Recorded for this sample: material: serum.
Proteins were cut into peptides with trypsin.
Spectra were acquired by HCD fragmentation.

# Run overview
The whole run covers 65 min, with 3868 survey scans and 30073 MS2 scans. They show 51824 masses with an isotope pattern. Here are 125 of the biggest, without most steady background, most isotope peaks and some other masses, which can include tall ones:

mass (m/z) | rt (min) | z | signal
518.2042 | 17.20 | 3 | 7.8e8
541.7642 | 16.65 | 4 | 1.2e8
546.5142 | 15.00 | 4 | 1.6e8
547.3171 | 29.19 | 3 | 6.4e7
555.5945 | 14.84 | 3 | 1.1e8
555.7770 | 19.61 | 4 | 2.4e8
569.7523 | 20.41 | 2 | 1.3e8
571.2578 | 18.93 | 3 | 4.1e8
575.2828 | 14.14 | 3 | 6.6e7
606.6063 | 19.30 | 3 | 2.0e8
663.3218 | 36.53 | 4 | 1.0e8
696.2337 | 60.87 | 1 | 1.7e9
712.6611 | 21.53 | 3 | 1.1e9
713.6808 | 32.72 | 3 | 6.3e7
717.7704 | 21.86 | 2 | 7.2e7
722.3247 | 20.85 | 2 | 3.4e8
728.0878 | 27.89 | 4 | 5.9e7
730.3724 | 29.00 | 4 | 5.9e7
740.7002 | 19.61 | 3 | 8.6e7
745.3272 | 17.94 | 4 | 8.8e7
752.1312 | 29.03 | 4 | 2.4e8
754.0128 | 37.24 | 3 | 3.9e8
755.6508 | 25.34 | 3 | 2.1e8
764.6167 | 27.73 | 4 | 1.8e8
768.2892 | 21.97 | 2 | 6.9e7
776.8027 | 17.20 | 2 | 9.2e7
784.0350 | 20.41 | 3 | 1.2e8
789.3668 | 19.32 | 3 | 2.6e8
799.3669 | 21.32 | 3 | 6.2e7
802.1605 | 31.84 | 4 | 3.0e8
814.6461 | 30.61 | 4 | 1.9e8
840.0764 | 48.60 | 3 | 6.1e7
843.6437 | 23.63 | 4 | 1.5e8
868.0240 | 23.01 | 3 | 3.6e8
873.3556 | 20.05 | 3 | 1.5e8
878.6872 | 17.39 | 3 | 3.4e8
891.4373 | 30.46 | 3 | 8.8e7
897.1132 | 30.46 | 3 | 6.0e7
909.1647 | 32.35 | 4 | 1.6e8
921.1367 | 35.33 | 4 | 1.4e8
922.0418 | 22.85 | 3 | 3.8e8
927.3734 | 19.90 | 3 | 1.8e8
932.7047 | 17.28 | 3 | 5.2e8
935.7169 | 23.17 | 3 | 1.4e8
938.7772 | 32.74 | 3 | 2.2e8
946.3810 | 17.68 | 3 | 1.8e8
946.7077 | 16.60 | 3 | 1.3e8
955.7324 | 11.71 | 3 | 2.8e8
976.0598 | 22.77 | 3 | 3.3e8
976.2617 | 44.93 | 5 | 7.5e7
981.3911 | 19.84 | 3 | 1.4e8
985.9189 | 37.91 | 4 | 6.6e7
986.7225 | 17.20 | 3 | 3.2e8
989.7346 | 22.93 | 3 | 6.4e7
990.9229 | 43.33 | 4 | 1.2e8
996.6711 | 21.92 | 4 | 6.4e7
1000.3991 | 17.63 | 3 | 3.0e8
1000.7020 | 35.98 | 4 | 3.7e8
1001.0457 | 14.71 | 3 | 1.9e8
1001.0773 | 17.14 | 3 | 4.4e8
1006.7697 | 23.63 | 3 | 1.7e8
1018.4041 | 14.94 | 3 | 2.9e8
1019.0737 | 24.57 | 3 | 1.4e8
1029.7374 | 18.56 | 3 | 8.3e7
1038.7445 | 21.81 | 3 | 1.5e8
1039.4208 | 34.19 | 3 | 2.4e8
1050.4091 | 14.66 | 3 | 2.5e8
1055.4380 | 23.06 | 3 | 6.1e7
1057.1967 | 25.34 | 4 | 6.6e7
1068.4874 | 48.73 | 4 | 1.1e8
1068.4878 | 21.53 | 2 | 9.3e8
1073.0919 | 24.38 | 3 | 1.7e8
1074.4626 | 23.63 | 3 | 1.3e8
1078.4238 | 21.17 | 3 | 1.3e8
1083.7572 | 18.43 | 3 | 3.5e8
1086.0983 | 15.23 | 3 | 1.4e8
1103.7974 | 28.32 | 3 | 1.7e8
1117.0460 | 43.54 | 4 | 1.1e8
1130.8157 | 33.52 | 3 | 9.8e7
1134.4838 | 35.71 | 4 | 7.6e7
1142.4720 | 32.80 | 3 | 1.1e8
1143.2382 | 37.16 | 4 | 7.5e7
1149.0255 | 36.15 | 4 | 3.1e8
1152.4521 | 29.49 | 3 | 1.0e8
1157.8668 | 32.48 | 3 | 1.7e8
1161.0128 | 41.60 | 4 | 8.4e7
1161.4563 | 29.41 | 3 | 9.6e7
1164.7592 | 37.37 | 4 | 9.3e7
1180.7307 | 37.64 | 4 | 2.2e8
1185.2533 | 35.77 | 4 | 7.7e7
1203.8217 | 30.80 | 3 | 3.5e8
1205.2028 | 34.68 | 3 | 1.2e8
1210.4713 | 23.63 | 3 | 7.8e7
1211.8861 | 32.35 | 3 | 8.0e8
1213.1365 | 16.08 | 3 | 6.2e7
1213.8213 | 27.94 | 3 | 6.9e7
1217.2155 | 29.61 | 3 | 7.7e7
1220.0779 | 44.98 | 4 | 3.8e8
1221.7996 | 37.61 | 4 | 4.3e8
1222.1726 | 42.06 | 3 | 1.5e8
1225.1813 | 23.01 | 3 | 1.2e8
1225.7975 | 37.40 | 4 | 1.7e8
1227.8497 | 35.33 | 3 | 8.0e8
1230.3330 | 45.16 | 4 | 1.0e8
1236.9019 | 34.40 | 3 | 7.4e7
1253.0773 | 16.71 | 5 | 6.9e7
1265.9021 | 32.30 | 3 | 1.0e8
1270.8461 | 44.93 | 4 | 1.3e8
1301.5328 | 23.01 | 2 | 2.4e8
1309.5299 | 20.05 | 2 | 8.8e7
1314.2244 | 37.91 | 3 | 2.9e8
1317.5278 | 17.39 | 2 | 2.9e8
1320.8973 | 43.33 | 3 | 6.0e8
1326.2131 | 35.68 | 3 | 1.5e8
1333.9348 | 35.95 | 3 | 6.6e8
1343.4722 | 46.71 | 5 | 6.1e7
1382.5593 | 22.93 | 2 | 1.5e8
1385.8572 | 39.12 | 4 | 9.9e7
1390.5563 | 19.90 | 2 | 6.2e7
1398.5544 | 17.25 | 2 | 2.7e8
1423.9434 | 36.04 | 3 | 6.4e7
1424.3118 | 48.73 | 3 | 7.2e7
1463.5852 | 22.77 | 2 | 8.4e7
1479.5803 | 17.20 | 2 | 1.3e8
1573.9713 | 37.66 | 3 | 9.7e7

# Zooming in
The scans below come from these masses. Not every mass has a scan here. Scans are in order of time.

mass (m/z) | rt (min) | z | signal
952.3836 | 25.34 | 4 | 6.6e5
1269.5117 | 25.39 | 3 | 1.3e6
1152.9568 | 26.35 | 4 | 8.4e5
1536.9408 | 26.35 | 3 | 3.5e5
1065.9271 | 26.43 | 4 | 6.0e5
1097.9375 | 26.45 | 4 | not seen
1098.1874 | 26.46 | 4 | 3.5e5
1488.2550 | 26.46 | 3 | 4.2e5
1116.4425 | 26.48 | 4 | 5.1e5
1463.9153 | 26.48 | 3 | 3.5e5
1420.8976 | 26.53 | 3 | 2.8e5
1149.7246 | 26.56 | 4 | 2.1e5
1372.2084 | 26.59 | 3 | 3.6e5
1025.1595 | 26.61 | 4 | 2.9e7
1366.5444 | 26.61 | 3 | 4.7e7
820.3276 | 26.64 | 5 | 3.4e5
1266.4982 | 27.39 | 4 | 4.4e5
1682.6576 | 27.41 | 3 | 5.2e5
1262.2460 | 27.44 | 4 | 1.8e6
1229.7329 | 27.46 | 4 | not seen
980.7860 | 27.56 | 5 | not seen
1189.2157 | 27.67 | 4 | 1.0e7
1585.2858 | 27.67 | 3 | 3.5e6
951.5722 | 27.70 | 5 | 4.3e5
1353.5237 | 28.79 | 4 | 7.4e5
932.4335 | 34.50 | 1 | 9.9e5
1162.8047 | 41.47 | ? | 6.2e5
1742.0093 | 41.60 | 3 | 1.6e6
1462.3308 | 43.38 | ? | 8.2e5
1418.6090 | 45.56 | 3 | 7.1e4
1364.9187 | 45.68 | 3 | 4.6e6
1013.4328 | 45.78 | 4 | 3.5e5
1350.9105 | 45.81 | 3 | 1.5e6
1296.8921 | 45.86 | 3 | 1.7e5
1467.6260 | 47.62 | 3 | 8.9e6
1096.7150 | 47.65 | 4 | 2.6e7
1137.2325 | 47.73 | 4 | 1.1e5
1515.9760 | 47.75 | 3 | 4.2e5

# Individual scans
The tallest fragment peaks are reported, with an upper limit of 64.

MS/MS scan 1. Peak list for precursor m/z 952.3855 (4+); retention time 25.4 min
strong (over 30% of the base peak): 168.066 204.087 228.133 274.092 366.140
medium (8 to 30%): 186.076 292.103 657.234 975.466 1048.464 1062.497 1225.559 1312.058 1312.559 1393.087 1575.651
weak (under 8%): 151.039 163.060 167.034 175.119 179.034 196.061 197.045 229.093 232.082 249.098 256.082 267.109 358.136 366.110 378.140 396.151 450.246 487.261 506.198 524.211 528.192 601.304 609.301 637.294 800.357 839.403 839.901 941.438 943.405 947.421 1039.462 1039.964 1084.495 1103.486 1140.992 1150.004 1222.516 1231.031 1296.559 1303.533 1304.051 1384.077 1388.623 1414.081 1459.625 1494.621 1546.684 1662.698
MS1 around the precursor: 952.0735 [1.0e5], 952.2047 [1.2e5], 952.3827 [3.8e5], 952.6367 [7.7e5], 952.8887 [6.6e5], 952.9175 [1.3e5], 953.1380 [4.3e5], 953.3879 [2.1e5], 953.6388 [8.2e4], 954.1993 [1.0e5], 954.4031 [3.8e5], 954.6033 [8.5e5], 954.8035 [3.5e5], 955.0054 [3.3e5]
Best match: EHEGAIYPDN[+1913.6770]TTDFQR
Match probability: 0.90
Peak identities: 175.119 [y1]; 450.246 [y3]; 267.109 [b2]; 396.151 [b3]; 524.211 [b5]; 637.294 [b6]; 800.357 [b7]; 249.098 [b2-H2O]; 378.140 [b3-H2O]; 506.198 [b5-H2O]; 609.301 [a6]; 168.066 [HexNAc-2H2O]; 186.076 [HexNAc-H2O]; 204.087 [HexNAc]; 274.092 [NeuAc-H2O]; 292.103 [NeuAc]; 366.140 [HexHexNAc]; 528.192 [Hex2HexNAc]; 657.234 [HexHexNAcNeuAc]; 1048.464 [Y1++]; 1150.004 [Y2++]; 1231.031 [Y3++]; 1312.058 [Y4++]; 1393.087 [Y5++]; 1312.559 [Y4++ M+1]

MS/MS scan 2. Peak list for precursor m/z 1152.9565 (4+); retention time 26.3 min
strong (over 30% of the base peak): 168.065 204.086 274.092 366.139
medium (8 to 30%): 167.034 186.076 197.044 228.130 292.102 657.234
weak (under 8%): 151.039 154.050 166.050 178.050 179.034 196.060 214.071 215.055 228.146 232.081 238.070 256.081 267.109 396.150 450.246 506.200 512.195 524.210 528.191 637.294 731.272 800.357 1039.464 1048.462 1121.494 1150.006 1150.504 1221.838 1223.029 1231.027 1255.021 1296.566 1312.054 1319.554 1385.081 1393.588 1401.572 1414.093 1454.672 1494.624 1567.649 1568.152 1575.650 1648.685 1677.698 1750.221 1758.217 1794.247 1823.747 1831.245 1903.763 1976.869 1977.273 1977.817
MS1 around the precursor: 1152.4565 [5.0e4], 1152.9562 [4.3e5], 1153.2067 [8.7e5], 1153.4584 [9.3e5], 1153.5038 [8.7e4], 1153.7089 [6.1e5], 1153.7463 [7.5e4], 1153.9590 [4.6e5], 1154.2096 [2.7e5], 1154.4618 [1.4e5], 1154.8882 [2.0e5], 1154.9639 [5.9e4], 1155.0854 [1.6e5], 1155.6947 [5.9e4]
Best match: EHEGAIYPDN[+2715.9626]TTDFQR
Match probability: 0.90
Peak identities: 450.246 [y3]; 267.109 [b2]; 396.150 [b3]; 524.210 [b5]; 637.294 [b6]; 800.357 [b7]; 506.200 [b5-H2O]; 168.065 [HexNAc-2H2O]; 186.076 [HexNAc-H2O]; 204.086 [HexNAc]; 274.092 [NeuAc-H2O]; 292.102 [NeuAc]; 366.139 [HexHexNAc]; 512.195 [HexHexNAcFuc]; 528.191 [Hex2HexNAc]; 657.234 [HexHexNAcNeuAc]; 1048.462 [Y1++]; 1121.494 [Y1+Fuc++]; 1150.006 [Y2++]; 1223.029 [Y2+Fuc++]; 1231.027 [Y3++]; 1312.054 [Y4++]; 1150.504 [Y2++ M+1]

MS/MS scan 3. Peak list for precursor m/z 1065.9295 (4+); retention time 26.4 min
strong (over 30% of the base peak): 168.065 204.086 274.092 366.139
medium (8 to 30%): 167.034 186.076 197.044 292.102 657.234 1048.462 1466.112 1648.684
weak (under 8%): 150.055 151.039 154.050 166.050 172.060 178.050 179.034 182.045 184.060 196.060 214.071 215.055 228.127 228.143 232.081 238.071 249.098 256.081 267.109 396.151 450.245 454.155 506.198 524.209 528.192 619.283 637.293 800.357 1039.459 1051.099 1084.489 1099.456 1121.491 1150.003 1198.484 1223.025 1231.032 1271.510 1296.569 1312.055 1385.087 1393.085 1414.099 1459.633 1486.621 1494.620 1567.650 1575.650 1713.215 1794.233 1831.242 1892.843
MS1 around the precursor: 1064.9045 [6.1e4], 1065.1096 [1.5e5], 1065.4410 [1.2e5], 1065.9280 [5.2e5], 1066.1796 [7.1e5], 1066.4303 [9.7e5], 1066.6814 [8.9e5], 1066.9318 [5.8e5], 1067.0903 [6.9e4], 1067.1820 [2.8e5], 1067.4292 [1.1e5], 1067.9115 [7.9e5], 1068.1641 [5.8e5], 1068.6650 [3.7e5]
Best match: EHEGAIYPDNTTDFQR with an N-glycan of about 2368 Da, composition not settled
Match probability: 0.90
Peak identities: 450.245 [y3]; 267.109 [b2]; 396.151 [b3]; 524.209 [b5]; 637.293 [b6]; 800.357 [b7]; 249.098 [b2-H2O]; 506.198 [b5-H2O]; 619.283 [b6-H2O]; 168.065 [HexNAc-2H2O]; 186.076 [HexNAc-H2O]; 204.086 [HexNAc]; 274.092 [NeuAc-H2O]; 292.102 [NeuAc]; 366.139 [HexHexNAc]; 528.192 [Hex2HexNAc]; 657.234 [HexHexNAcNeuAc]; 1048.462 [Y1++]; 1121.491 [Y1+Fuc++]; 1150.003 [Y2++]; 1223.025 [Y2+Fuc++]; 1231.032 [Y3++]; 1312.055 [Y4++]; 1393.085 [Y5++]; 1892.843 [Y0]

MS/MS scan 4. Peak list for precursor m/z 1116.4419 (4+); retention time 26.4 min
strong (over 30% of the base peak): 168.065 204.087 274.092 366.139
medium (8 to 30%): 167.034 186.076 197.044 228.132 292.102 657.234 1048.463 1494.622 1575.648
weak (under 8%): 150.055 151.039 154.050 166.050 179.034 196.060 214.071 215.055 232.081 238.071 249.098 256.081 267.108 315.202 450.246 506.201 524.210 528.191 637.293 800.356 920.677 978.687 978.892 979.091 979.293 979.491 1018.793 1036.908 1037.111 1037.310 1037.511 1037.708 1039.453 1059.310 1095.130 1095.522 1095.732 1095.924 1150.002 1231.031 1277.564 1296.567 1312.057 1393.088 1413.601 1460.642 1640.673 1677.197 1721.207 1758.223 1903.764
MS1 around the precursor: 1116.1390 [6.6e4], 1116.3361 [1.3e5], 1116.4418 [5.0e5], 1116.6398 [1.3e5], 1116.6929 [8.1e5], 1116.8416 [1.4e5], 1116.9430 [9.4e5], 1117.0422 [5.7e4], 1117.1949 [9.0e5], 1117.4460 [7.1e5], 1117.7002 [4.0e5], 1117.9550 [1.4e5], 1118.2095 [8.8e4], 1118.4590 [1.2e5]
Best match: EHEGAIYPDN[+2569.9046]TTDFQR
Match probability: 0.90
Peak identities: 450.246 [y3]; 267.108 [b2]; 524.210 [b5]; 637.293 [b6]; 800.356 [b7]; 249.098 [b2-H2O]; 506.201 [b5-H2O]; 168.065 [HexNAc-2H2O]; 186.076 [HexNAc-H2O]; 204.087 [HexNAc]; 274.092 [NeuAc-H2O]; 292.102 [NeuAc]; 366.139 [HexHexNAc]; 528.191 [Hex2HexNAc]; 657.234 [HexHexNAcNeuAc]; 1048.463 [Y1++]; 1150.002 [Y2++]; 1231.031 [Y3++]; 1312.057 [Y4++]; 1393.088 [Y5++]

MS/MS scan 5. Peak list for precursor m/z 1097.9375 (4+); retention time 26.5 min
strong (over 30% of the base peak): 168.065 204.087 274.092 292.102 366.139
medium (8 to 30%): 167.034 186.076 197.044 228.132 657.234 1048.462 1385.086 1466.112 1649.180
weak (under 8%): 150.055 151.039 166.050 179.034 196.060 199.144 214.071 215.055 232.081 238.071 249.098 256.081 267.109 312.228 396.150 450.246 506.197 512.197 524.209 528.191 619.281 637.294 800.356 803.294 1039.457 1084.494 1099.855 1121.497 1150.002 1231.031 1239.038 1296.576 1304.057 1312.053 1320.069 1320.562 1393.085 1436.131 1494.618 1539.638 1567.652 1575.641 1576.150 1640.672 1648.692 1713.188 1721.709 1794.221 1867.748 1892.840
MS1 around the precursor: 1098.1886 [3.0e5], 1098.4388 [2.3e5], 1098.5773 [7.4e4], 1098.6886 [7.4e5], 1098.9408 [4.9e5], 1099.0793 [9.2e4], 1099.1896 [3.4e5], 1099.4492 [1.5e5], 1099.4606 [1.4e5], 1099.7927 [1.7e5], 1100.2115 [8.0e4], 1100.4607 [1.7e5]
Best match: EHEGAIYPDNTTDFQR with an N-glycan of about 2496 Da, composition not settled
Match probability: 0.90
Peak identities: 450.246 [y3]; 267.109 [b2]; 396.150 [b3]; 524.209 [b5]; 637.294 [b6]; 800.356 [b7]; 249.098 [b2-H2O]; 506.197 [b5-H2O]; 619.281 [b6-H2O]; 168.065 [HexNAc-2H2O]; 186.076 [HexNAc-H2O]; 204.087 [HexNAc]; 274.092 [NeuAc-H2O]; 292.102 [NeuAc]; 366.139 [HexHexNAc]; 528.191 [Hex2HexNAc]; 657.234 [HexHexNAcNeuAc]; 1048.462 [Y1++]; 1150.002 [Y2++]; 1231.031 [Y3++]; 1312.053 [Y4++]; 1393.085 [Y5++]; 1892.840 [Y0]

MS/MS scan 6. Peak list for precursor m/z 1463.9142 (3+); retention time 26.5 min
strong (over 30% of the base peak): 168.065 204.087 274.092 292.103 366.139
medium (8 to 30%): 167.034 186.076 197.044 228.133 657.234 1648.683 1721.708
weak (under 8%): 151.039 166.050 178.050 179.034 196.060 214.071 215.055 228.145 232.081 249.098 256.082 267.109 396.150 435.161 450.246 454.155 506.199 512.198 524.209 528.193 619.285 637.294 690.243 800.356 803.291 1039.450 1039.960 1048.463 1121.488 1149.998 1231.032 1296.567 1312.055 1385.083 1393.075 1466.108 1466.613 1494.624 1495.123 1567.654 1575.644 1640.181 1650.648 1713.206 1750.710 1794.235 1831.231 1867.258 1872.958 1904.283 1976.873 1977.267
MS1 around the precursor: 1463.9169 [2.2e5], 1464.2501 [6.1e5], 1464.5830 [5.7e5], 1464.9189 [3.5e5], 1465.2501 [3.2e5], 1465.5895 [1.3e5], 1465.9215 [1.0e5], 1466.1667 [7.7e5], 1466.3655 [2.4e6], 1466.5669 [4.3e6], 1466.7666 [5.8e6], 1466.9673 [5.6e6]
Best match: EHEGAIYPDNTTDFQR plus an N-glycan near 2497 Da; its composition is open
Match probability: 0.90
Peak identities: 450.246 [y3]; 267.109 [b2]; 396.150 [b3]; 524.209 [b5]; 637.294 [b6]; 800.356 [b7]; 249.098 [b2-H2O]; 435.161 [b4-H2O]; 506.199 [b5-H2O]; 619.285 [b6-H2O]; 168.065 [HexNAc-2H2O]; 186.076 [HexNAc-H2O]; 204.087 [HexNAc]; 366.139 [HexHexNAc]; 512.198 [HexHexNAcFuc]; 528.193 [Hex2HexNAc]; 1048.463 [Y1++]; 1121.488 [Y1+Fuc++]; 1149.998 [Y2++]; 1231.032 [Y3++]; 1312.055 [Y4++]; 1393.075 [Y5++]

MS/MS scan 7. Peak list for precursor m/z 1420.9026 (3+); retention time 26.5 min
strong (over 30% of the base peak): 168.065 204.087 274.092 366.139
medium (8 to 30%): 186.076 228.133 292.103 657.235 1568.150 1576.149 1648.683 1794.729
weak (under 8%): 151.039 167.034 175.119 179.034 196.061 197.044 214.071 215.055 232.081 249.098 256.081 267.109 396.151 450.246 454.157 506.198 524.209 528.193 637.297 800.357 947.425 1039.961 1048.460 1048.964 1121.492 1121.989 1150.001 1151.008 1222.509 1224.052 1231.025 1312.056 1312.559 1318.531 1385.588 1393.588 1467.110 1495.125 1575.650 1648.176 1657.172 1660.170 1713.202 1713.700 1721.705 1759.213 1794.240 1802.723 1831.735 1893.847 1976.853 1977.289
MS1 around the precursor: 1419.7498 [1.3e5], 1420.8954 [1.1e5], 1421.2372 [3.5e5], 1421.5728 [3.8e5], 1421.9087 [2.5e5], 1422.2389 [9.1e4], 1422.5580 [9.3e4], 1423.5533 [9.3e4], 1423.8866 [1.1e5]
Best match: EHEGAIYPDNTTDFQR with an N-glycan of about 2368 Da, composition not settled
Match probability: 0.90
Peak identities: 175.119 [y1]; 450.246 [y3]; 267.109 [b2]; 396.151 [b3]; 524.209 [b5]; 637.297 [b6]; 800.357 [b7]; 249.098 [b2-H2O]; 506.198 [b5-H2O]; 168.065 [HexNAc-2H2O]; 186.076 [HexNAc-H2O]; 204.087 [HexNAc]; 274.092 [NeuAc-H2O]; 292.103 [NeuAc]; 366.139 [HexHexNAc]; 528.193 [Hex2HexNAc]; 657.235 [HexHexNAcNeuAc]; 1048.460 [Y1++]; 1121.492 [Y1+Fuc++]; 1150.001 [Y2++]; 1231.025 [Y3++]; 1312.056 [Y4++]; 1048.964 [Y1++ M+1]; 1121.989 [Y1+Fuc++ M+1]; 1312.559 [Y4++ M+1]

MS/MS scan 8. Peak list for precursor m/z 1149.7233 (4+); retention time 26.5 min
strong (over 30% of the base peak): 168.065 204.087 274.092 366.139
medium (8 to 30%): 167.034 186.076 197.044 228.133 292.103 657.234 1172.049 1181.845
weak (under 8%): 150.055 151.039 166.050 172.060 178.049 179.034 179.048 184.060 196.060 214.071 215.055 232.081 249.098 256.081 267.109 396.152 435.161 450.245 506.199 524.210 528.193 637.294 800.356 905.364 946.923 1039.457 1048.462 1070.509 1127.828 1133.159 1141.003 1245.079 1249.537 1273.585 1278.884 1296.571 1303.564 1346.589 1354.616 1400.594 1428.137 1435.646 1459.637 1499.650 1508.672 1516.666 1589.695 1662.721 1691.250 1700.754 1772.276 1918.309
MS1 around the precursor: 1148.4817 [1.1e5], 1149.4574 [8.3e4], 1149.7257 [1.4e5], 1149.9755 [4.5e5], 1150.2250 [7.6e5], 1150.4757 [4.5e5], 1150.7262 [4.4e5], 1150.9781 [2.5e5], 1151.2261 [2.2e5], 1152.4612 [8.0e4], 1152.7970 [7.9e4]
Best match: EHEGAIYPDNTTDFQR with an N-glycan of about 2702 Da, composition not settled, taking the precursor as the M+1 isotope peak
Match probability: 0.90
Peak identities: 450.245 [y3]; 267.109 [b2]; 396.152 [b3]; 524.210 [b5]; 637.294 [b6]; 800.356 [b7]; 249.098 [b2-H2O]; 435.161 [b4-H2O]; 506.199 [b5-H2O]; 168.065 [HexNAc-2H2O]; 186.076 [HexNAc-H2O]; 204.087 [HexNAc]; 366.139 [HexHexNAc]; 528.193 [Hex2HexNAc]; 946.923 [Y0++]; 1048.462 [Y1++]

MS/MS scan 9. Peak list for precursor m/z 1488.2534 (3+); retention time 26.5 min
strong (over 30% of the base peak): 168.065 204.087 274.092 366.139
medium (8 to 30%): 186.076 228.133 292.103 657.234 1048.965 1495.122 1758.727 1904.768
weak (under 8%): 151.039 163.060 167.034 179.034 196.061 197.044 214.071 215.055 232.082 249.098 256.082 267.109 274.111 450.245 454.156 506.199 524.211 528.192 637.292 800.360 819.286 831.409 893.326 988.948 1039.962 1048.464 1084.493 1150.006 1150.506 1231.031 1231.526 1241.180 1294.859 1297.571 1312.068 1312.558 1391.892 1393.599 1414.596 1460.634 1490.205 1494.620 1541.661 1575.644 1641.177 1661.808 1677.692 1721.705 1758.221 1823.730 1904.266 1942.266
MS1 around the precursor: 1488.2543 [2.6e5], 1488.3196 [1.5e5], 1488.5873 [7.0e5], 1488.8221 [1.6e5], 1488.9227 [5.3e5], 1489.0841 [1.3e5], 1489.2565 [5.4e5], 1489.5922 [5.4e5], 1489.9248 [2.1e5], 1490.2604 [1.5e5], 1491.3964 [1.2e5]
Best match: EHEGAIYPDN[+2569.9046]TTDFQR
Match probability: 0.90
Peak identities: 450.245 [y3]; 267.109 [b2]; 524.211 [b5]; 637.292 [b6]; 800.360 [b7]; 249.098 [b2-H2O]; 506.199 [b5-H2O]; 168.065 [HexNAc-2H2O]; 186.076 [HexNAc-H2O]; 204.087 [HexNAc]; 274.092 [NeuAc-H2O]; 292.103 [NeuAc]; 366.139 [HexHexNAc]; 528.192 [Hex2HexNAc]; 657.234 [HexHexNAcNeuAc]; 1048.464 [Y1++]; 1150.006 [Y2++]; 1231.031 [Y3++]; 1312.068 [Y4++]; 1048.965 [Y1++ M+1]; 1150.506 [Y2++ M+1]; 1231.526 [Y3++ M+1]; 1312.558 [Y4++ M+1]

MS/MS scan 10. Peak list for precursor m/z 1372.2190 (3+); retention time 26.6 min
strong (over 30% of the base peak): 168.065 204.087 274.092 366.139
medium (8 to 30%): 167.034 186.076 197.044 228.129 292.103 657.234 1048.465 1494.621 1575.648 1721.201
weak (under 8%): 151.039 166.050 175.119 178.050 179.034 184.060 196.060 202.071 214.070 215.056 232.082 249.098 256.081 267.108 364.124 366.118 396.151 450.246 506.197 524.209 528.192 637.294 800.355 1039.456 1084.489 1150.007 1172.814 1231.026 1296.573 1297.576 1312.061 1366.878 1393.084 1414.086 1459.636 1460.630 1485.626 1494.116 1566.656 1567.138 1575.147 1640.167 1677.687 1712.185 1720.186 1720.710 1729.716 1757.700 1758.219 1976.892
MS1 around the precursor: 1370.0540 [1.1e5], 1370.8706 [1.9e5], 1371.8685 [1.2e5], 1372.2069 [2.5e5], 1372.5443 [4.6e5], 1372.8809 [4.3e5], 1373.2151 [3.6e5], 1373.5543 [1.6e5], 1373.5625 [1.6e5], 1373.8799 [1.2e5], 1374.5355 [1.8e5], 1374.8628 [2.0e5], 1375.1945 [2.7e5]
Best match: EHEGAIYPDNTTDFQR with an N-glycan of about 2222 Da, composition not settled
Match probability: 0.90
Peak identities: 175.119 [y1]; 450.246 [y3]; 267.108 [b2]; 396.151 [b3]; 524.209 [b5]; 637.294 [b6]; 800.355 [b7]; 249.098 [b2-H2O]; 506.197 [b5-H2O]; 168.065 [HexNAc-2H2O]; 186.076 [HexNAc-H2O]; 204.087 [HexNAc]; 274.092 [NeuAc-H2O]; 292.103 [NeuAc]; 366.139 [HexHexNAc]; 528.192 [Hex2HexNAc]; 657.234 [HexHexNAcNeuAc]; 1048.465 [Y1++]; 1150.007 [Y2++]; 1231.026 [Y3++]; 1312.061 [Y4++]; 1393.084 [Y5++]

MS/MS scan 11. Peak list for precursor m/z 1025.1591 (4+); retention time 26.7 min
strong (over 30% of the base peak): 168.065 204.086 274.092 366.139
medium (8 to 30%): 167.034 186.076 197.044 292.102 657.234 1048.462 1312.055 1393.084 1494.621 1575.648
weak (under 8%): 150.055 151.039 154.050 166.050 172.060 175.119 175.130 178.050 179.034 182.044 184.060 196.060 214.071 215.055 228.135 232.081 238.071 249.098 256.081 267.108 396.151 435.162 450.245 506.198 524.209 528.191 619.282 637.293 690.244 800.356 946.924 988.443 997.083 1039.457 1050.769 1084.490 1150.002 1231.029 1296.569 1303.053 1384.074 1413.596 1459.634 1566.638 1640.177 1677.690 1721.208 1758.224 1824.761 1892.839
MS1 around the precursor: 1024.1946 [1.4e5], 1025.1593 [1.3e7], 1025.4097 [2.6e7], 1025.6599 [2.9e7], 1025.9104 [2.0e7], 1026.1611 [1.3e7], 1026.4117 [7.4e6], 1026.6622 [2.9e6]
Best match: EHEGAIYPDN[+2204.7724]TTDFQR
Match probability: 0.90
Peak identities: 175.119 [y1]; 450.245 [y3]; 267.108 [b2]; 396.151 [b3]; 524.209 [b5]; 637.293 [b6]; 800.356 [b7]; 249.098 [b2-H2O]; 435.162 [b4-H2O]; 506.198 [b5-H2O]; 619.282 [b6-H2O]; 168.065 [HexNAc-2H2O]; 186.076 [HexNAc-H2O]; 204.086 [HexNAc]; 274.092 [NeuAc-H2O]; 292.102 [NeuAc]; 366.139 [HexHexNAc]; 528.191 [Hex2HexNAc]; 657.234 [HexHexNAcNeuAc]; 946.924 [Y0++]; 1048.462 [Y1++]; 1150.002 [Y2++]; 1231.029 [Y3++]; 1312.055 [Y4++]; 1393.084 [Y5++]; 1892.839 [Y0]

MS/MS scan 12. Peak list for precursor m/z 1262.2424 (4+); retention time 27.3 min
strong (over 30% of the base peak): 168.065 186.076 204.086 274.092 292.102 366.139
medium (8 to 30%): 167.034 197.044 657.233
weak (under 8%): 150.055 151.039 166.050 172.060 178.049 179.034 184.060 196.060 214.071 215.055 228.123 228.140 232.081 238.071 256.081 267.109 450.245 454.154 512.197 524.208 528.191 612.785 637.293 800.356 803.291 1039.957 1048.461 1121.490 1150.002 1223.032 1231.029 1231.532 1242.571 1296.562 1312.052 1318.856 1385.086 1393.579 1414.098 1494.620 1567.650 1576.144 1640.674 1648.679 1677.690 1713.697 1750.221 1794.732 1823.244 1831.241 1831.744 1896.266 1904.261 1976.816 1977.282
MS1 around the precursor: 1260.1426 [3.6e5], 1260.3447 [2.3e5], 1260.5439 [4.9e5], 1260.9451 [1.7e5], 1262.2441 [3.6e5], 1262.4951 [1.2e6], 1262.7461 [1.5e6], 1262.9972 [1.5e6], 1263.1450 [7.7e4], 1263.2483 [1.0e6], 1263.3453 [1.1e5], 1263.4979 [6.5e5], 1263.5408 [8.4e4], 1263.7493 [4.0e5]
Best match: EHEGAIYPDNTTDFQR, glycosylated (about 3153 Da of glycan, composition uncertain)
Match probability: 0.90
Peak identities: 450.245 [y3]; 267.109 [b2]; 524.208 [b5]; 637.293 [b6]; 800.356 [b7]; 168.065 [HexNAc-2H2O]; 186.076 [HexNAc-H2O]; 204.086 [HexNAc]; 274.092 [NeuAc-H2O]; 292.102 [NeuAc]; 366.139 [HexHexNAc]; 512.197 [HexHexNAcFuc]; 528.191 [Hex2HexNAc]; 657.233 [HexHexNAcNeuAc]; 1048.461 [Y1++]; 1121.490 [Y1+Fuc++]; 1150.002 [Y2++]; 1223.032 [Y2+Fuc++]; 1231.029 [Y3++]; 1312.052 [Y4++]; 1231.532 [Y3++ M+1]

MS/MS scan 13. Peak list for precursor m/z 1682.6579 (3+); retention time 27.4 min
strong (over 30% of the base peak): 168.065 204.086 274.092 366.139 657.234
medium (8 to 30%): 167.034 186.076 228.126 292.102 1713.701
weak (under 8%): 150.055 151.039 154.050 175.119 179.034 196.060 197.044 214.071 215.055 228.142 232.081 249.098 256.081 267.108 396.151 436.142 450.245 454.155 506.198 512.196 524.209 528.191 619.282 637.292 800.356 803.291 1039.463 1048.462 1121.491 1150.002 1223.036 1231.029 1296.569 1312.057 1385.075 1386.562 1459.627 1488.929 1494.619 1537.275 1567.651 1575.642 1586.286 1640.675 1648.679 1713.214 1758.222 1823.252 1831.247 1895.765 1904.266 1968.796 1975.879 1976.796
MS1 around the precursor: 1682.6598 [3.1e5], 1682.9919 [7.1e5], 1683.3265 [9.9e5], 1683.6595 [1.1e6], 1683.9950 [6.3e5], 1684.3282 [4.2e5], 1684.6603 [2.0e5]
Best match: EHEGAIYPDNTTDFQR plus an N-glycan near 3153 Da; its composition is open
Match probability: 0.90
Peak identities: 175.119 [y1]; 450.245 [y3]; 267.108 [b2]; 396.151 [b3]; 524.209 [b5]; 637.292 [b6]; 800.356 [b7]; 249.098 [b2-H2O]; 506.198 [b5-H2O]; 619.282 [b6-H2O]; 168.065 [HexNAc-2H2O]; 186.076 [HexNAc-H2O]; 204.086 [HexNAc]; 274.092 [NeuAc-H2O]; 292.102 [NeuAc]; 366.139 [HexHexNAc]; 512.196 [HexHexNAcFuc]; 528.191 [Hex2HexNAc]; 657.234 [HexHexNAcNeuAc]; 1048.462 [Y1++]; 1121.491 [Y1+Fuc++]; 1150.002 [Y2++]; 1223.036 [Y2+Fuc++]; 1231.029 [Y3++]; 1312.057 [Y4++]

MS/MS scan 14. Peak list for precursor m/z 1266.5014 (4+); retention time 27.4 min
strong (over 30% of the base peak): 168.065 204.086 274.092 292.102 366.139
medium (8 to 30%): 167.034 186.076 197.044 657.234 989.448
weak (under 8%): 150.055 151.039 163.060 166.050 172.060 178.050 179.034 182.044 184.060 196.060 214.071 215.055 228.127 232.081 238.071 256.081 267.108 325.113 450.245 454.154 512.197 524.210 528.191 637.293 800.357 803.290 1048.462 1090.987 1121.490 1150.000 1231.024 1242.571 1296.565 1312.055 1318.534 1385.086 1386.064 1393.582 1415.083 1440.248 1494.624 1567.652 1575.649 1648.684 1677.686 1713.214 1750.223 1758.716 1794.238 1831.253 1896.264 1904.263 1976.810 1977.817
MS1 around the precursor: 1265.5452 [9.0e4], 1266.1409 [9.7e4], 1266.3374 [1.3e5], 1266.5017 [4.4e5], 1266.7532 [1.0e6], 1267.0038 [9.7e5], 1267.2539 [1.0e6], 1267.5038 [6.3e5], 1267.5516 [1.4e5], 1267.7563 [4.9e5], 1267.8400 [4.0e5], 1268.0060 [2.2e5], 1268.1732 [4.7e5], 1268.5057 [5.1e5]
Best match: EHEGAIYPDN[+3169.1108]TTDFQR with an M+1 precursor
Match probability: 0.90
Peak identities: 450.245 [y3]; 267.108 [b2]; 524.210 [b5]; 637.293 [b6]; 800.357 [b7]; 168.065 [HexNAc-2H2O]; 186.076 [HexNAc-H2O]; 204.086 [HexNAc]; 274.092 [NeuAc-H2O]; 292.102 [NeuAc]; 366.139 [HexHexNAc]; 512.197 [HexHexNAcFuc]; 528.191 [Hex2HexNAc]; 657.234 [HexHexNAcNeuAc]; 1048.462 [Y1++]; 1121.490 [Y1+Fuc++]; 1150.000 [Y2++]; 1231.024 [Y3++]; 1312.055 [Y4++]

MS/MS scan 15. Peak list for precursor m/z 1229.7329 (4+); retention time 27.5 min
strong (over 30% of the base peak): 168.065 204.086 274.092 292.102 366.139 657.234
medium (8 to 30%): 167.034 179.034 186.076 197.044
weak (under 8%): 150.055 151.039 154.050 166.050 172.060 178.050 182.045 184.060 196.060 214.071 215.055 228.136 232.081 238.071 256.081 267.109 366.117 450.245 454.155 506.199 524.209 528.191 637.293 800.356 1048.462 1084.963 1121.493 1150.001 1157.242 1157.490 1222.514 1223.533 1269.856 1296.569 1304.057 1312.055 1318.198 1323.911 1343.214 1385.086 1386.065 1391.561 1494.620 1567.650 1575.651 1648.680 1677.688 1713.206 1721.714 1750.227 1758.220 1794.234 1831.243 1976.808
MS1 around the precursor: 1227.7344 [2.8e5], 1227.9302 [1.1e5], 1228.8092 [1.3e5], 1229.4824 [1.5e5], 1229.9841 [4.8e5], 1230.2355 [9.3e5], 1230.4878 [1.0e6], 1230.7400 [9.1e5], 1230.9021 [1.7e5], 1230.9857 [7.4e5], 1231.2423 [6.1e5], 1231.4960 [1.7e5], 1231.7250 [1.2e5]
Best match: EHEGAIYPDNTTDFQR with an N-glycan of about 3023 Da, composition not settled
Match probability: 0.90
Peak identities: 450.245 [y3]; 267.109 [b2]; 524.209 [b5]; 637.293 [b6]; 800.356 [b7]; 506.199 [b5-H2O]; 168.065 [HexNAc-2H2O]; 186.076 [HexNAc-H2O]; 204.086 [HexNAc]; 274.092 [NeuAc-H2O]; 292.102 [NeuAc]; 366.139 [HexHexNAc]; 528.191 [Hex2HexNAc]; 657.234 [HexHexNAcNeuAc]; 1048.462 [Y1++]; 1150.001 [Y2++]; 1312.055 [Y4++]

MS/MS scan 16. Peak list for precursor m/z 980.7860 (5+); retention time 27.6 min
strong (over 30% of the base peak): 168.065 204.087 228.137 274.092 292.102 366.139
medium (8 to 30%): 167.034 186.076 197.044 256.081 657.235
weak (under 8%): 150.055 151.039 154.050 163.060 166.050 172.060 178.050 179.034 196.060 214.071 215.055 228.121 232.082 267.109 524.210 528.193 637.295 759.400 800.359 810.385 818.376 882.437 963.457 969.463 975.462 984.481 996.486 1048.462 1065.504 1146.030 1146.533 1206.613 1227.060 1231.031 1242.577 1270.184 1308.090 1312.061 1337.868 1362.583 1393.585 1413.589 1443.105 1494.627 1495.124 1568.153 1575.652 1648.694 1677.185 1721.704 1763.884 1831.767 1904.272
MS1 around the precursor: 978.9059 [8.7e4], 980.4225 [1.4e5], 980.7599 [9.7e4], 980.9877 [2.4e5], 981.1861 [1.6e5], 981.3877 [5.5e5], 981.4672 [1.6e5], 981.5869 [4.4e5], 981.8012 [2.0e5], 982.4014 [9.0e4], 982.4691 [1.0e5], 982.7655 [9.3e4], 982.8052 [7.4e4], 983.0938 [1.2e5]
Best match: EHEGAIYPDN[+3007.0580]TTDFQR
Match probability: 0.90
Peak identities: 267.109 [b2]; 524.210 [b5]; 637.295 [b6]; 800.359 [b7]; 168.065 [HexNAc-2H2O]; 186.076 [HexNAc-H2O]; 204.087 [HexNAc]; 274.092 [NeuAc-H2O]; 292.102 [NeuAc]; 366.139 [HexHexNAc]; 528.193 [Hex2HexNAc]; 657.235 [HexHexNAcNeuAc]; 1048.462 [Y1++]; 1231.031 [Y3++]; 1312.061 [Y4++]

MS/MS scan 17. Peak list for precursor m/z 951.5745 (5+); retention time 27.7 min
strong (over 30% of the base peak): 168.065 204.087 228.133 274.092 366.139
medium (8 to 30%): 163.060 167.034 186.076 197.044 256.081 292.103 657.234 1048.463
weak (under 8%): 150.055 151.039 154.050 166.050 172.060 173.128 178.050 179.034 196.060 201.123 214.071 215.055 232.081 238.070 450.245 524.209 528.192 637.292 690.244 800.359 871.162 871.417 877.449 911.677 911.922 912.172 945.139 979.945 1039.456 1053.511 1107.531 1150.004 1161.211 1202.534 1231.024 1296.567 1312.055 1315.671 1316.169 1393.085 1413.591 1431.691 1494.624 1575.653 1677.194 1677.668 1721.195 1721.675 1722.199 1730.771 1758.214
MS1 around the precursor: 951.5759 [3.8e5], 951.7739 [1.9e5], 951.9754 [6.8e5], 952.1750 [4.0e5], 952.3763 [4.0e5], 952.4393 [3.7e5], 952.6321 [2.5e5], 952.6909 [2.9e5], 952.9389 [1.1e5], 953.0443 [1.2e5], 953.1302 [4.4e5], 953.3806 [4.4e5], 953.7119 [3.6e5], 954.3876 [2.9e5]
Best match: EHEGAIYPDN[+2861.0001]TTDFQR
Match probability: 0.90
Peak identities: 450.245 [y3]; 524.209 [b5]; 637.292 [b6]; 800.359 [b7]; 168.065 [HexNAc-2H2O]; 186.076 [HexNAc-H2O]; 204.087 [HexNAc]; 274.092 [NeuAc-H2O]; 292.103 [NeuAc]; 366.139 [HexHexNAc]; 528.192 [Hex2HexNAc]; 657.234 [HexHexNAcNeuAc]; 1048.463 [Y1++]; 1150.004 [Y2++]; 1231.024 [Y3++]; 1312.055 [Y4++]; 1393.085 [Y5++]

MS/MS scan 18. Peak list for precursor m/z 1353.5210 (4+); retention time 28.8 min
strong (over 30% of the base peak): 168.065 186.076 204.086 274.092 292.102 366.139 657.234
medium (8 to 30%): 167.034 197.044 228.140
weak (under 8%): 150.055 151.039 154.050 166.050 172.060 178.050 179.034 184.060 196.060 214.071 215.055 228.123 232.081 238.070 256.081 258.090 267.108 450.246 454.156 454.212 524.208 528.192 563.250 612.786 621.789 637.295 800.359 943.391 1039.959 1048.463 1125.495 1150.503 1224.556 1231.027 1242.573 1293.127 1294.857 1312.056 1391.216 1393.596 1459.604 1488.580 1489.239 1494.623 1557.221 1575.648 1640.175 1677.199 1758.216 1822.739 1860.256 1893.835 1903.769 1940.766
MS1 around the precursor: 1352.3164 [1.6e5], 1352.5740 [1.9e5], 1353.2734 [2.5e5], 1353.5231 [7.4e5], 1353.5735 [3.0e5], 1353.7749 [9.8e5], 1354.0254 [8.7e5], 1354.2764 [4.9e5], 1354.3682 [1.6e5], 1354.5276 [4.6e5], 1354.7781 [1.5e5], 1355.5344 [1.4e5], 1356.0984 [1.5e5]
Best match: EHEGAIYPDN[+3517.2277]TTDFQR with an M+1 precursor
Match probability: 0.90
Peak identities: 450.246 [y3]; 267.108 [b2]; 524.208 [b5]; 637.295 [b6]; 800.359 [b7]; 168.065 [HexNAc-2H2O]; 186.076 [HexNAc-H2O]; 204.086 [HexNAc]; 274.092 [NeuAc-H2O]; 292.102 [NeuAc]; 366.139 [HexHexNAc]; 528.192 [Hex2HexNAc]; 657.234 [HexHexNAcNeuAc]; 1048.463 [Y1++]; 1231.027 [Y3++]; 1312.056 [Y4++]

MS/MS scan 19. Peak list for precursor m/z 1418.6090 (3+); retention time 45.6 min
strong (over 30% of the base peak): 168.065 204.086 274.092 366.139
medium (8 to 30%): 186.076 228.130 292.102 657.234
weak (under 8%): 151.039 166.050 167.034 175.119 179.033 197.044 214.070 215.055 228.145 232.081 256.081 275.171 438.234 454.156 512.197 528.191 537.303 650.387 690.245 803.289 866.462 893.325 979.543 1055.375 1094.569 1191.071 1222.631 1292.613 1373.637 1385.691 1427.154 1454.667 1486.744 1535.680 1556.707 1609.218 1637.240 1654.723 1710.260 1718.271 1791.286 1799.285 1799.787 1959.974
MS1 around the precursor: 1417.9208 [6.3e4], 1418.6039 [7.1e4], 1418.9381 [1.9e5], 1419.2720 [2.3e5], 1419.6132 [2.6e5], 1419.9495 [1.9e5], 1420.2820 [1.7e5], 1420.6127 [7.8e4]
Best match: SLTFNETYQDISELVYGAK, glycosylated (about 2076 Da of glycan, composition uncertain)
Match probability: 0.90
Peak identities: 275.171 [y3]; 438.234 [y4]; 537.303 [y5]; 650.387 [y6]; 866.462 [y8]; 979.543 [y9]; 1094.569 [y10]; 1222.631 [y11]; 1385.691 [y12]; 1486.744 [y13]; 168.065 [HexNAc-2H2O]; 186.076 [HexNAc-H2O]; 204.086 [HexNAc]; 274.092 [NeuAc-H2O]; 292.102 [NeuAc]; 366.139 [HexHexNAc]; 528.191 [Hex2HexNAc]; 657.234 [HexHexNAcNeuAc]; 1191.071 [Y1++]; 1292.613 [Y2++]; 1373.637 [Y3++]; 1454.667 [Y4++]; 1535.680 [Y5++]

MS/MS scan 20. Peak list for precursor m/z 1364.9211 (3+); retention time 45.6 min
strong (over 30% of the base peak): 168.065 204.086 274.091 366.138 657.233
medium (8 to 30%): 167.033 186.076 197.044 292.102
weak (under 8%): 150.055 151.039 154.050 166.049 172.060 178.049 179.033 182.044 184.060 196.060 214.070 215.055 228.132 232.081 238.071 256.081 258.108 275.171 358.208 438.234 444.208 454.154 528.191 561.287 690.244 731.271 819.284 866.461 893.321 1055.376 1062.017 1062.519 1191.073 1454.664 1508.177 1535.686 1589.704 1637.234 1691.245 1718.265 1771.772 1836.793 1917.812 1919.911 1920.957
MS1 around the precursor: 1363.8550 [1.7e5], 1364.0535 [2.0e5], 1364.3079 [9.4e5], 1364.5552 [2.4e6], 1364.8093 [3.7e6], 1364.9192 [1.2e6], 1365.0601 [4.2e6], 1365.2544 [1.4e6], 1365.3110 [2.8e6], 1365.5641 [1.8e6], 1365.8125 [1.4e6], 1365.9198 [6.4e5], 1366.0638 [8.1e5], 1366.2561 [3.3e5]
Best match: none found

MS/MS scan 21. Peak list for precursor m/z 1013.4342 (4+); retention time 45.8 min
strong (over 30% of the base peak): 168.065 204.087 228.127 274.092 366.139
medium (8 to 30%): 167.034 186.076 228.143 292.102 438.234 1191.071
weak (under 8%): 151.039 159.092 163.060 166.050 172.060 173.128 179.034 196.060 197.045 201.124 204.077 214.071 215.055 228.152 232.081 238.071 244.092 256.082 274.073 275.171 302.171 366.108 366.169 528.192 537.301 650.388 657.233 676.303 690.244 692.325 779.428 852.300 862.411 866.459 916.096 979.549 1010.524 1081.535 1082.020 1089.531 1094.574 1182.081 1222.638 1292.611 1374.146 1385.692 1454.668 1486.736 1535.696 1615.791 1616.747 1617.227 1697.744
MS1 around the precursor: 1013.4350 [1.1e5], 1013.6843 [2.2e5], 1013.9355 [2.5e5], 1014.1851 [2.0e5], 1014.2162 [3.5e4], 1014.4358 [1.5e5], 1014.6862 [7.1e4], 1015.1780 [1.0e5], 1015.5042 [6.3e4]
Best match: SLTFN[+1872.6505]ETYQDISELVYGAK
Match probability: 0.90
Peak identities: 275.171 [y3]; 438.234 [y4]; 537.301 [y5]; 650.388 [y6]; 779.428 [y7]; 866.459 [y8]; 979.549 [y9]; 1094.574 [y10]; 1222.638 [y11]; 1385.692 [y12]; 1486.736 [y13]; 1615.791 [y14]; 201.124 [b2]; 302.171 [b3]; 692.325 [b6]; 173.128 [a2]; 168.065 [HexNAc-2H2O]; 186.076 [HexNAc-H2O]; 204.087 [HexNAc]; 274.092 [NeuAc-H2O]; 292.102 [NeuAc]; 366.139 [HexHexNAc]; 528.192 [Hex2HexNAc]; 657.233 [HexHexNAcNeuAc]; 916.096 [Y3+++]; 1089.531 [Y0++]; 1191.071 [Y1++]; 1292.611 [Y2++]; 1454.668 [Y4++]; 1535.696 [Y5++]; 244.092 [internal NE]

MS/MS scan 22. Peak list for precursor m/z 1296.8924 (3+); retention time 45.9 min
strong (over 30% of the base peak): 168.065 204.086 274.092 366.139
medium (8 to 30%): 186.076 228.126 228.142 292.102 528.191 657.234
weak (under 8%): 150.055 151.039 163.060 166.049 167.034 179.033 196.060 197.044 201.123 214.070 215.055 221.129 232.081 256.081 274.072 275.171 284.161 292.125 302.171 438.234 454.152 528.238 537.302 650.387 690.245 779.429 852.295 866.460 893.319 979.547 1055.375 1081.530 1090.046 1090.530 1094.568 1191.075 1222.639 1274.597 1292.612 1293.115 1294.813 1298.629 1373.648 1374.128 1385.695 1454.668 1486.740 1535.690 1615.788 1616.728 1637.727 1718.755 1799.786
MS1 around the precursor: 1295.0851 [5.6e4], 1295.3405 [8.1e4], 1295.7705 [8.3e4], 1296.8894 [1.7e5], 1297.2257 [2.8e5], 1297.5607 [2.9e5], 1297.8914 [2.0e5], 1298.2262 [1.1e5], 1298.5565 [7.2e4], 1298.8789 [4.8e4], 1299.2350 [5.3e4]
Best match: SLTFN[+1710.5977]ETYQDISELVYGAK
Match probability: 0.90
Peak identities: 275.171 [y3]; 438.234 [y4]; 537.302 [y5]; 650.387 [y6]; 779.429 [y7]; 866.460 [y8]; 979.547 [y9]; 1094.568 [y10]; 1222.639 [y11]; 1385.695 [y12]; 1486.740 [y13]; 1615.788 [y14]; 201.123 [b2]; 302.171 [b3]; 284.161 [b3-H2O]; 168.065 [HexNAc-2H2O]; 186.076 [HexNAc-H2O]; 204.086 [HexNAc]; 274.092 [NeuAc-H2O]; 292.102 [NeuAc]; 366.139 [HexHexNAc]; 528.191 [Hex2HexNAc]; 657.234 [HexHexNAcNeuAc]; 1191.075 [Y1++]; 1292.612 [Y2++]; 1373.648 [Y3++]; 1454.668 [Y4++]; 1535.690 [Y5++]; 1293.115 [Y2++ M+1]

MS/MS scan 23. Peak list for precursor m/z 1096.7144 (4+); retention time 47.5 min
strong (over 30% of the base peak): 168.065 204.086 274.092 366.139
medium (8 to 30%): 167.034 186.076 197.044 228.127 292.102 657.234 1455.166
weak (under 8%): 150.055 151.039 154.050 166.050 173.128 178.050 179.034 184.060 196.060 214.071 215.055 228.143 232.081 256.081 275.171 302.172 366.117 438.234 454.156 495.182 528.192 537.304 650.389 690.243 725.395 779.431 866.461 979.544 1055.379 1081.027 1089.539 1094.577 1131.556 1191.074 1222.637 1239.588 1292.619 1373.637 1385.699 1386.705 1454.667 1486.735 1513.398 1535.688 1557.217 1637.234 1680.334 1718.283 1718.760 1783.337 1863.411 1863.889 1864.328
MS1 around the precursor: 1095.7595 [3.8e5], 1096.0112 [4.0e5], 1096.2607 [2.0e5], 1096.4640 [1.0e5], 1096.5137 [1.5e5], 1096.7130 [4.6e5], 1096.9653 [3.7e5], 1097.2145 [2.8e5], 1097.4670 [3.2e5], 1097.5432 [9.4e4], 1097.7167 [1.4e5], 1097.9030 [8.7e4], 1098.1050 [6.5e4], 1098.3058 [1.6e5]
Best match: SLTFN[+2204.7724]ETYQDISELVYGAK with an M+1 precursor
Match probability: 0.90
Peak identities: 275.171 [y3]; 438.234 [y4]; 537.304 [y5]; 650.389 [y6]; 779.431 [y7]; 866.461 [y8]; 979.544 [y9]; 1094.577 [y10]; 1222.637 [y11]; 1385.699 [y12]; 1486.735 [y13]; 302.172 [b3]; 173.128 [a2]; 168.065 [HexNAc-2H2O]; 186.076 [HexNAc-H2O]; 204.086 [HexNAc]; 274.092 [NeuAc-H2O]; 292.102 [NeuAc]; 366.139 [HexHexNAc]; 528.192 [Hex2HexNAc]; 657.234 [HexHexNAcNeuAc]; 1089.539 [Y0++]; 1191.074 [Y1++]; 1292.619 [Y2++]; 1373.637 [Y3++]; 1454.667 [Y4++]; 1535.688 [Y5++]; 1386.705 [y12 M+1]; 1455.166 [Y4++ M+1]

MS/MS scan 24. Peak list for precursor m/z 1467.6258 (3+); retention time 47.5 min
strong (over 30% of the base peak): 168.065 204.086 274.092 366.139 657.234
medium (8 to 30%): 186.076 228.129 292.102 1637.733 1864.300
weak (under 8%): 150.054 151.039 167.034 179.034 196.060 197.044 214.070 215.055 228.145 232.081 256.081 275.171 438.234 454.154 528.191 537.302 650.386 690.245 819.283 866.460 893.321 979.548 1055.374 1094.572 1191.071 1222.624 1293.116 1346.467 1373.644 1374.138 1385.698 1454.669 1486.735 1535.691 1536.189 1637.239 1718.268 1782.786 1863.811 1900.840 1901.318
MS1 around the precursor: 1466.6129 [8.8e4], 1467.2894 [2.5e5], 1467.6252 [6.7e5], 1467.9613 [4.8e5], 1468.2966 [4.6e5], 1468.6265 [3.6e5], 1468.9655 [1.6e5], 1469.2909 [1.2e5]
Best match: SLTFNETYQDISELVYGAK, glycosylated (about 2223 Da of glycan, composition uncertain)
Match probability: 0.90
Peak identities: 275.171 [y3]; 438.234 [y4]; 537.302 [y5]; 650.386 [y6]; 866.460 [y8]; 979.548 [y9]; 1094.572 [y10]; 1222.624 [y11]; 1385.698 [y12]; 1486.735 [y13]; 168.065 [HexNAc-2H2O]; 186.076 [HexNAc-H2O]; 204.086 [HexNAc]; 366.139 [HexHexNAc]; 528.191 [Hex2HexNAc]; 1191.071 [Y1++]; 1373.644 [Y3++]; 1454.669 [Y4++]; 1535.691 [Y5++]; 1374.138 [Y3++ M+1]; 1536.189 [Y5++ M+1]

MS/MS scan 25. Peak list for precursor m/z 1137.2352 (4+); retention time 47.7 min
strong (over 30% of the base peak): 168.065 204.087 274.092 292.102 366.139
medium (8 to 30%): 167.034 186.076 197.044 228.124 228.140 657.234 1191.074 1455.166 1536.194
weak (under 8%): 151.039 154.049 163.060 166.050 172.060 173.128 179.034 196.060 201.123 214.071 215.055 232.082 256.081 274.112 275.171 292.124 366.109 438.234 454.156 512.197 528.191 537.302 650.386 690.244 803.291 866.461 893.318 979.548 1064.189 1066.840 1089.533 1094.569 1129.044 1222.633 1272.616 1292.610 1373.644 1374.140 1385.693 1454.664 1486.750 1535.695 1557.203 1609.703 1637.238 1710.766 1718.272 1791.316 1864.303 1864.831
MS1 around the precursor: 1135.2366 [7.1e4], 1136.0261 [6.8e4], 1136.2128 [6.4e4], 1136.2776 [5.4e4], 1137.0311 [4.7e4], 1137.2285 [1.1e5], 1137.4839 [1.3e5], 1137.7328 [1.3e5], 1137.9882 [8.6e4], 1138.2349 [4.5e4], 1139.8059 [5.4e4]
Best match: SLTFNETYQDISELVYGAK with an N-glycan of about 2368 Da, composition not settled
Match probability: 0.90
Peak identities: 275.171 [y3]; 438.234 [y4]; 537.302 [y5]; 650.386 [y6]; 866.461 [y8]; 979.548 [y9]; 1094.569 [y10]; 1222.633 [y11]; 1385.693 [y12]; 1486.750 [y13]; 201.123 [b2]; 173.128 [a2]; 168.065 [HexNAc-2H2O]; 186.076 [HexNAc-H2O]; 204.087 [HexNAc]; 274.092 [NeuAc-H2O]; 292.102 [NeuAc]; 366.139 [HexHexNAc]; 512.197 [HexHexNAcFuc]; 528.191 [Hex2HexNAc]; 657.234 [HexHexNAcNeuAc]; 1089.533 [Y0++]; 1191.074 [Y1++]; 1292.610 [Y2++]; 1373.644 [Y3++]; 1454.664 [Y4++]; 1535.695 [Y5++]; 1455.166 [Y4++ M+1]; 1536.194 [Y5++ M+1]

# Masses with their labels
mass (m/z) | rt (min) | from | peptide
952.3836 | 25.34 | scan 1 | EHEGAIYPDN[+1913.6770]TTDFQR
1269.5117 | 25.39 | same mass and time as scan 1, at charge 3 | EHEGAIYPDN[+1913.6770]TTDFQR
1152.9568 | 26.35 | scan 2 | EHEGAIYPDN[+2715.9626]TTDFQR
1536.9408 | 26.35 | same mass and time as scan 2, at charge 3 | EHEGAIYPDN[+2715.9626]TTDFQR
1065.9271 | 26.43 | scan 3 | EHEGAIYPDNTTDFQR, glycosylated (about 2368 Da of glycan, composition uncertain)
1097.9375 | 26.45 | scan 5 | EHEGAIYPDNTTDFQR, glycosylated (about 2496 Da of glycan, composition uncertain)
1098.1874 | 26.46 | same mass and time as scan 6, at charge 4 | EHEGAIYPDNTTDFQR, glycosylated (about 2497 Da of glycan, composition uncertain)
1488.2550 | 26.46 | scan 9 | EHEGAIYPDN[+2569.9046]TTDFQR
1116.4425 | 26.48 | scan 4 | EHEGAIYPDN[+2569.9046]TTDFQR
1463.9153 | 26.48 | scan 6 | EHEGAIYPDNTTDFQR plus an N-glycan near 2497 Da; its composition is open
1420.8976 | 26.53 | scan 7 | EHEGAIYPDNTTDFQR plus an N-glycan near 2368 Da; its composition is open
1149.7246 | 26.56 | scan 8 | EHEGAIYPDNTTDFQR, glycosylated (about 2702 Da of glycan, composition uncertain), taking the precursor as the M+1 isotope peak
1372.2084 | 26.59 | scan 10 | EHEGAIYPDNTTDFQR with an N-glycan of about 2222 Da, composition not settled
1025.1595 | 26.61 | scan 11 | EHEGAIYPDN[+2204.7724]TTDFQR
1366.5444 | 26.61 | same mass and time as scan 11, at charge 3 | EHEGAIYPDN[+2204.7724]TTDFQR
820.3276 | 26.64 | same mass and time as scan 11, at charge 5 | EHEGAIYPDN[+2204.7724]TTDFQR
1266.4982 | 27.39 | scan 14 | EHEGAIYPDN[+3169.1108]TTDFQR with an M+1 precursor
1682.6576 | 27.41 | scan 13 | EHEGAIYPDNTTDFQR, glycosylated (about 3153 Da of glycan, composition uncertain)
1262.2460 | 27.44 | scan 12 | EHEGAIYPDNTTDFQR plus an N-glycan near 3153 Da; its composition is open
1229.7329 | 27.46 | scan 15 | EHEGAIYPDNTTDFQR, glycosylated (about 3023 Da of glycan, composition uncertain)
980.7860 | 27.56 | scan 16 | EHEGAIYPDN[+3007.0580]TTDFQR
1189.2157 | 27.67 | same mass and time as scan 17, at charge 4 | EHEGAIYPDN[+2861.0001]TTDFQR
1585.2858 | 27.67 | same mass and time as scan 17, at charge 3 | EHEGAIYPDN[+2861.0001]TTDFQR
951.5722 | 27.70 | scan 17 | EHEGAIYPDN[+2861.0001]TTDFQR
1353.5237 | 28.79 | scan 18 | EHEGAIYPDN[+3517.2277]TTDFQR with an M+1 precursor
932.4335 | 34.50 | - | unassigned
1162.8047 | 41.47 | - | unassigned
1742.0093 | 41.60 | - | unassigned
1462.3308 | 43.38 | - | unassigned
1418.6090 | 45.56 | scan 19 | SLTFNETYQDISELVYGAK, glycosylated (about 2076 Da of glycan, composition uncertain)
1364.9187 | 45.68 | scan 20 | unassigned
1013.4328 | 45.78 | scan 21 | SLTFN[+1872.6505]ETYQDISELVYGAK
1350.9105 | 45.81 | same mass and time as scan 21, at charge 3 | SLTFN[+1872.6505]ETYQDISELVYGAK
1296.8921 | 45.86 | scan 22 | SLTFN[+1710.5977]ETYQDISELVYGAK
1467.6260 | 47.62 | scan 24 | SLTFNETYQDISELVYGAK with an N-glycan of about 2223 Da, composition not settled
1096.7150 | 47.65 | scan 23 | SLTFN[+2204.7724]ETYQDISELVYGAK with an M+1 precursor
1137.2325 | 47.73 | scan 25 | SLTFNETYQDISELVYGAK plus an N-glycan near 2368 Da; its composition is open
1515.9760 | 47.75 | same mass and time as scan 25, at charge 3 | SLTFNETYQDISELVYGAK plus an N-glycan near 2368 Da; its composition is open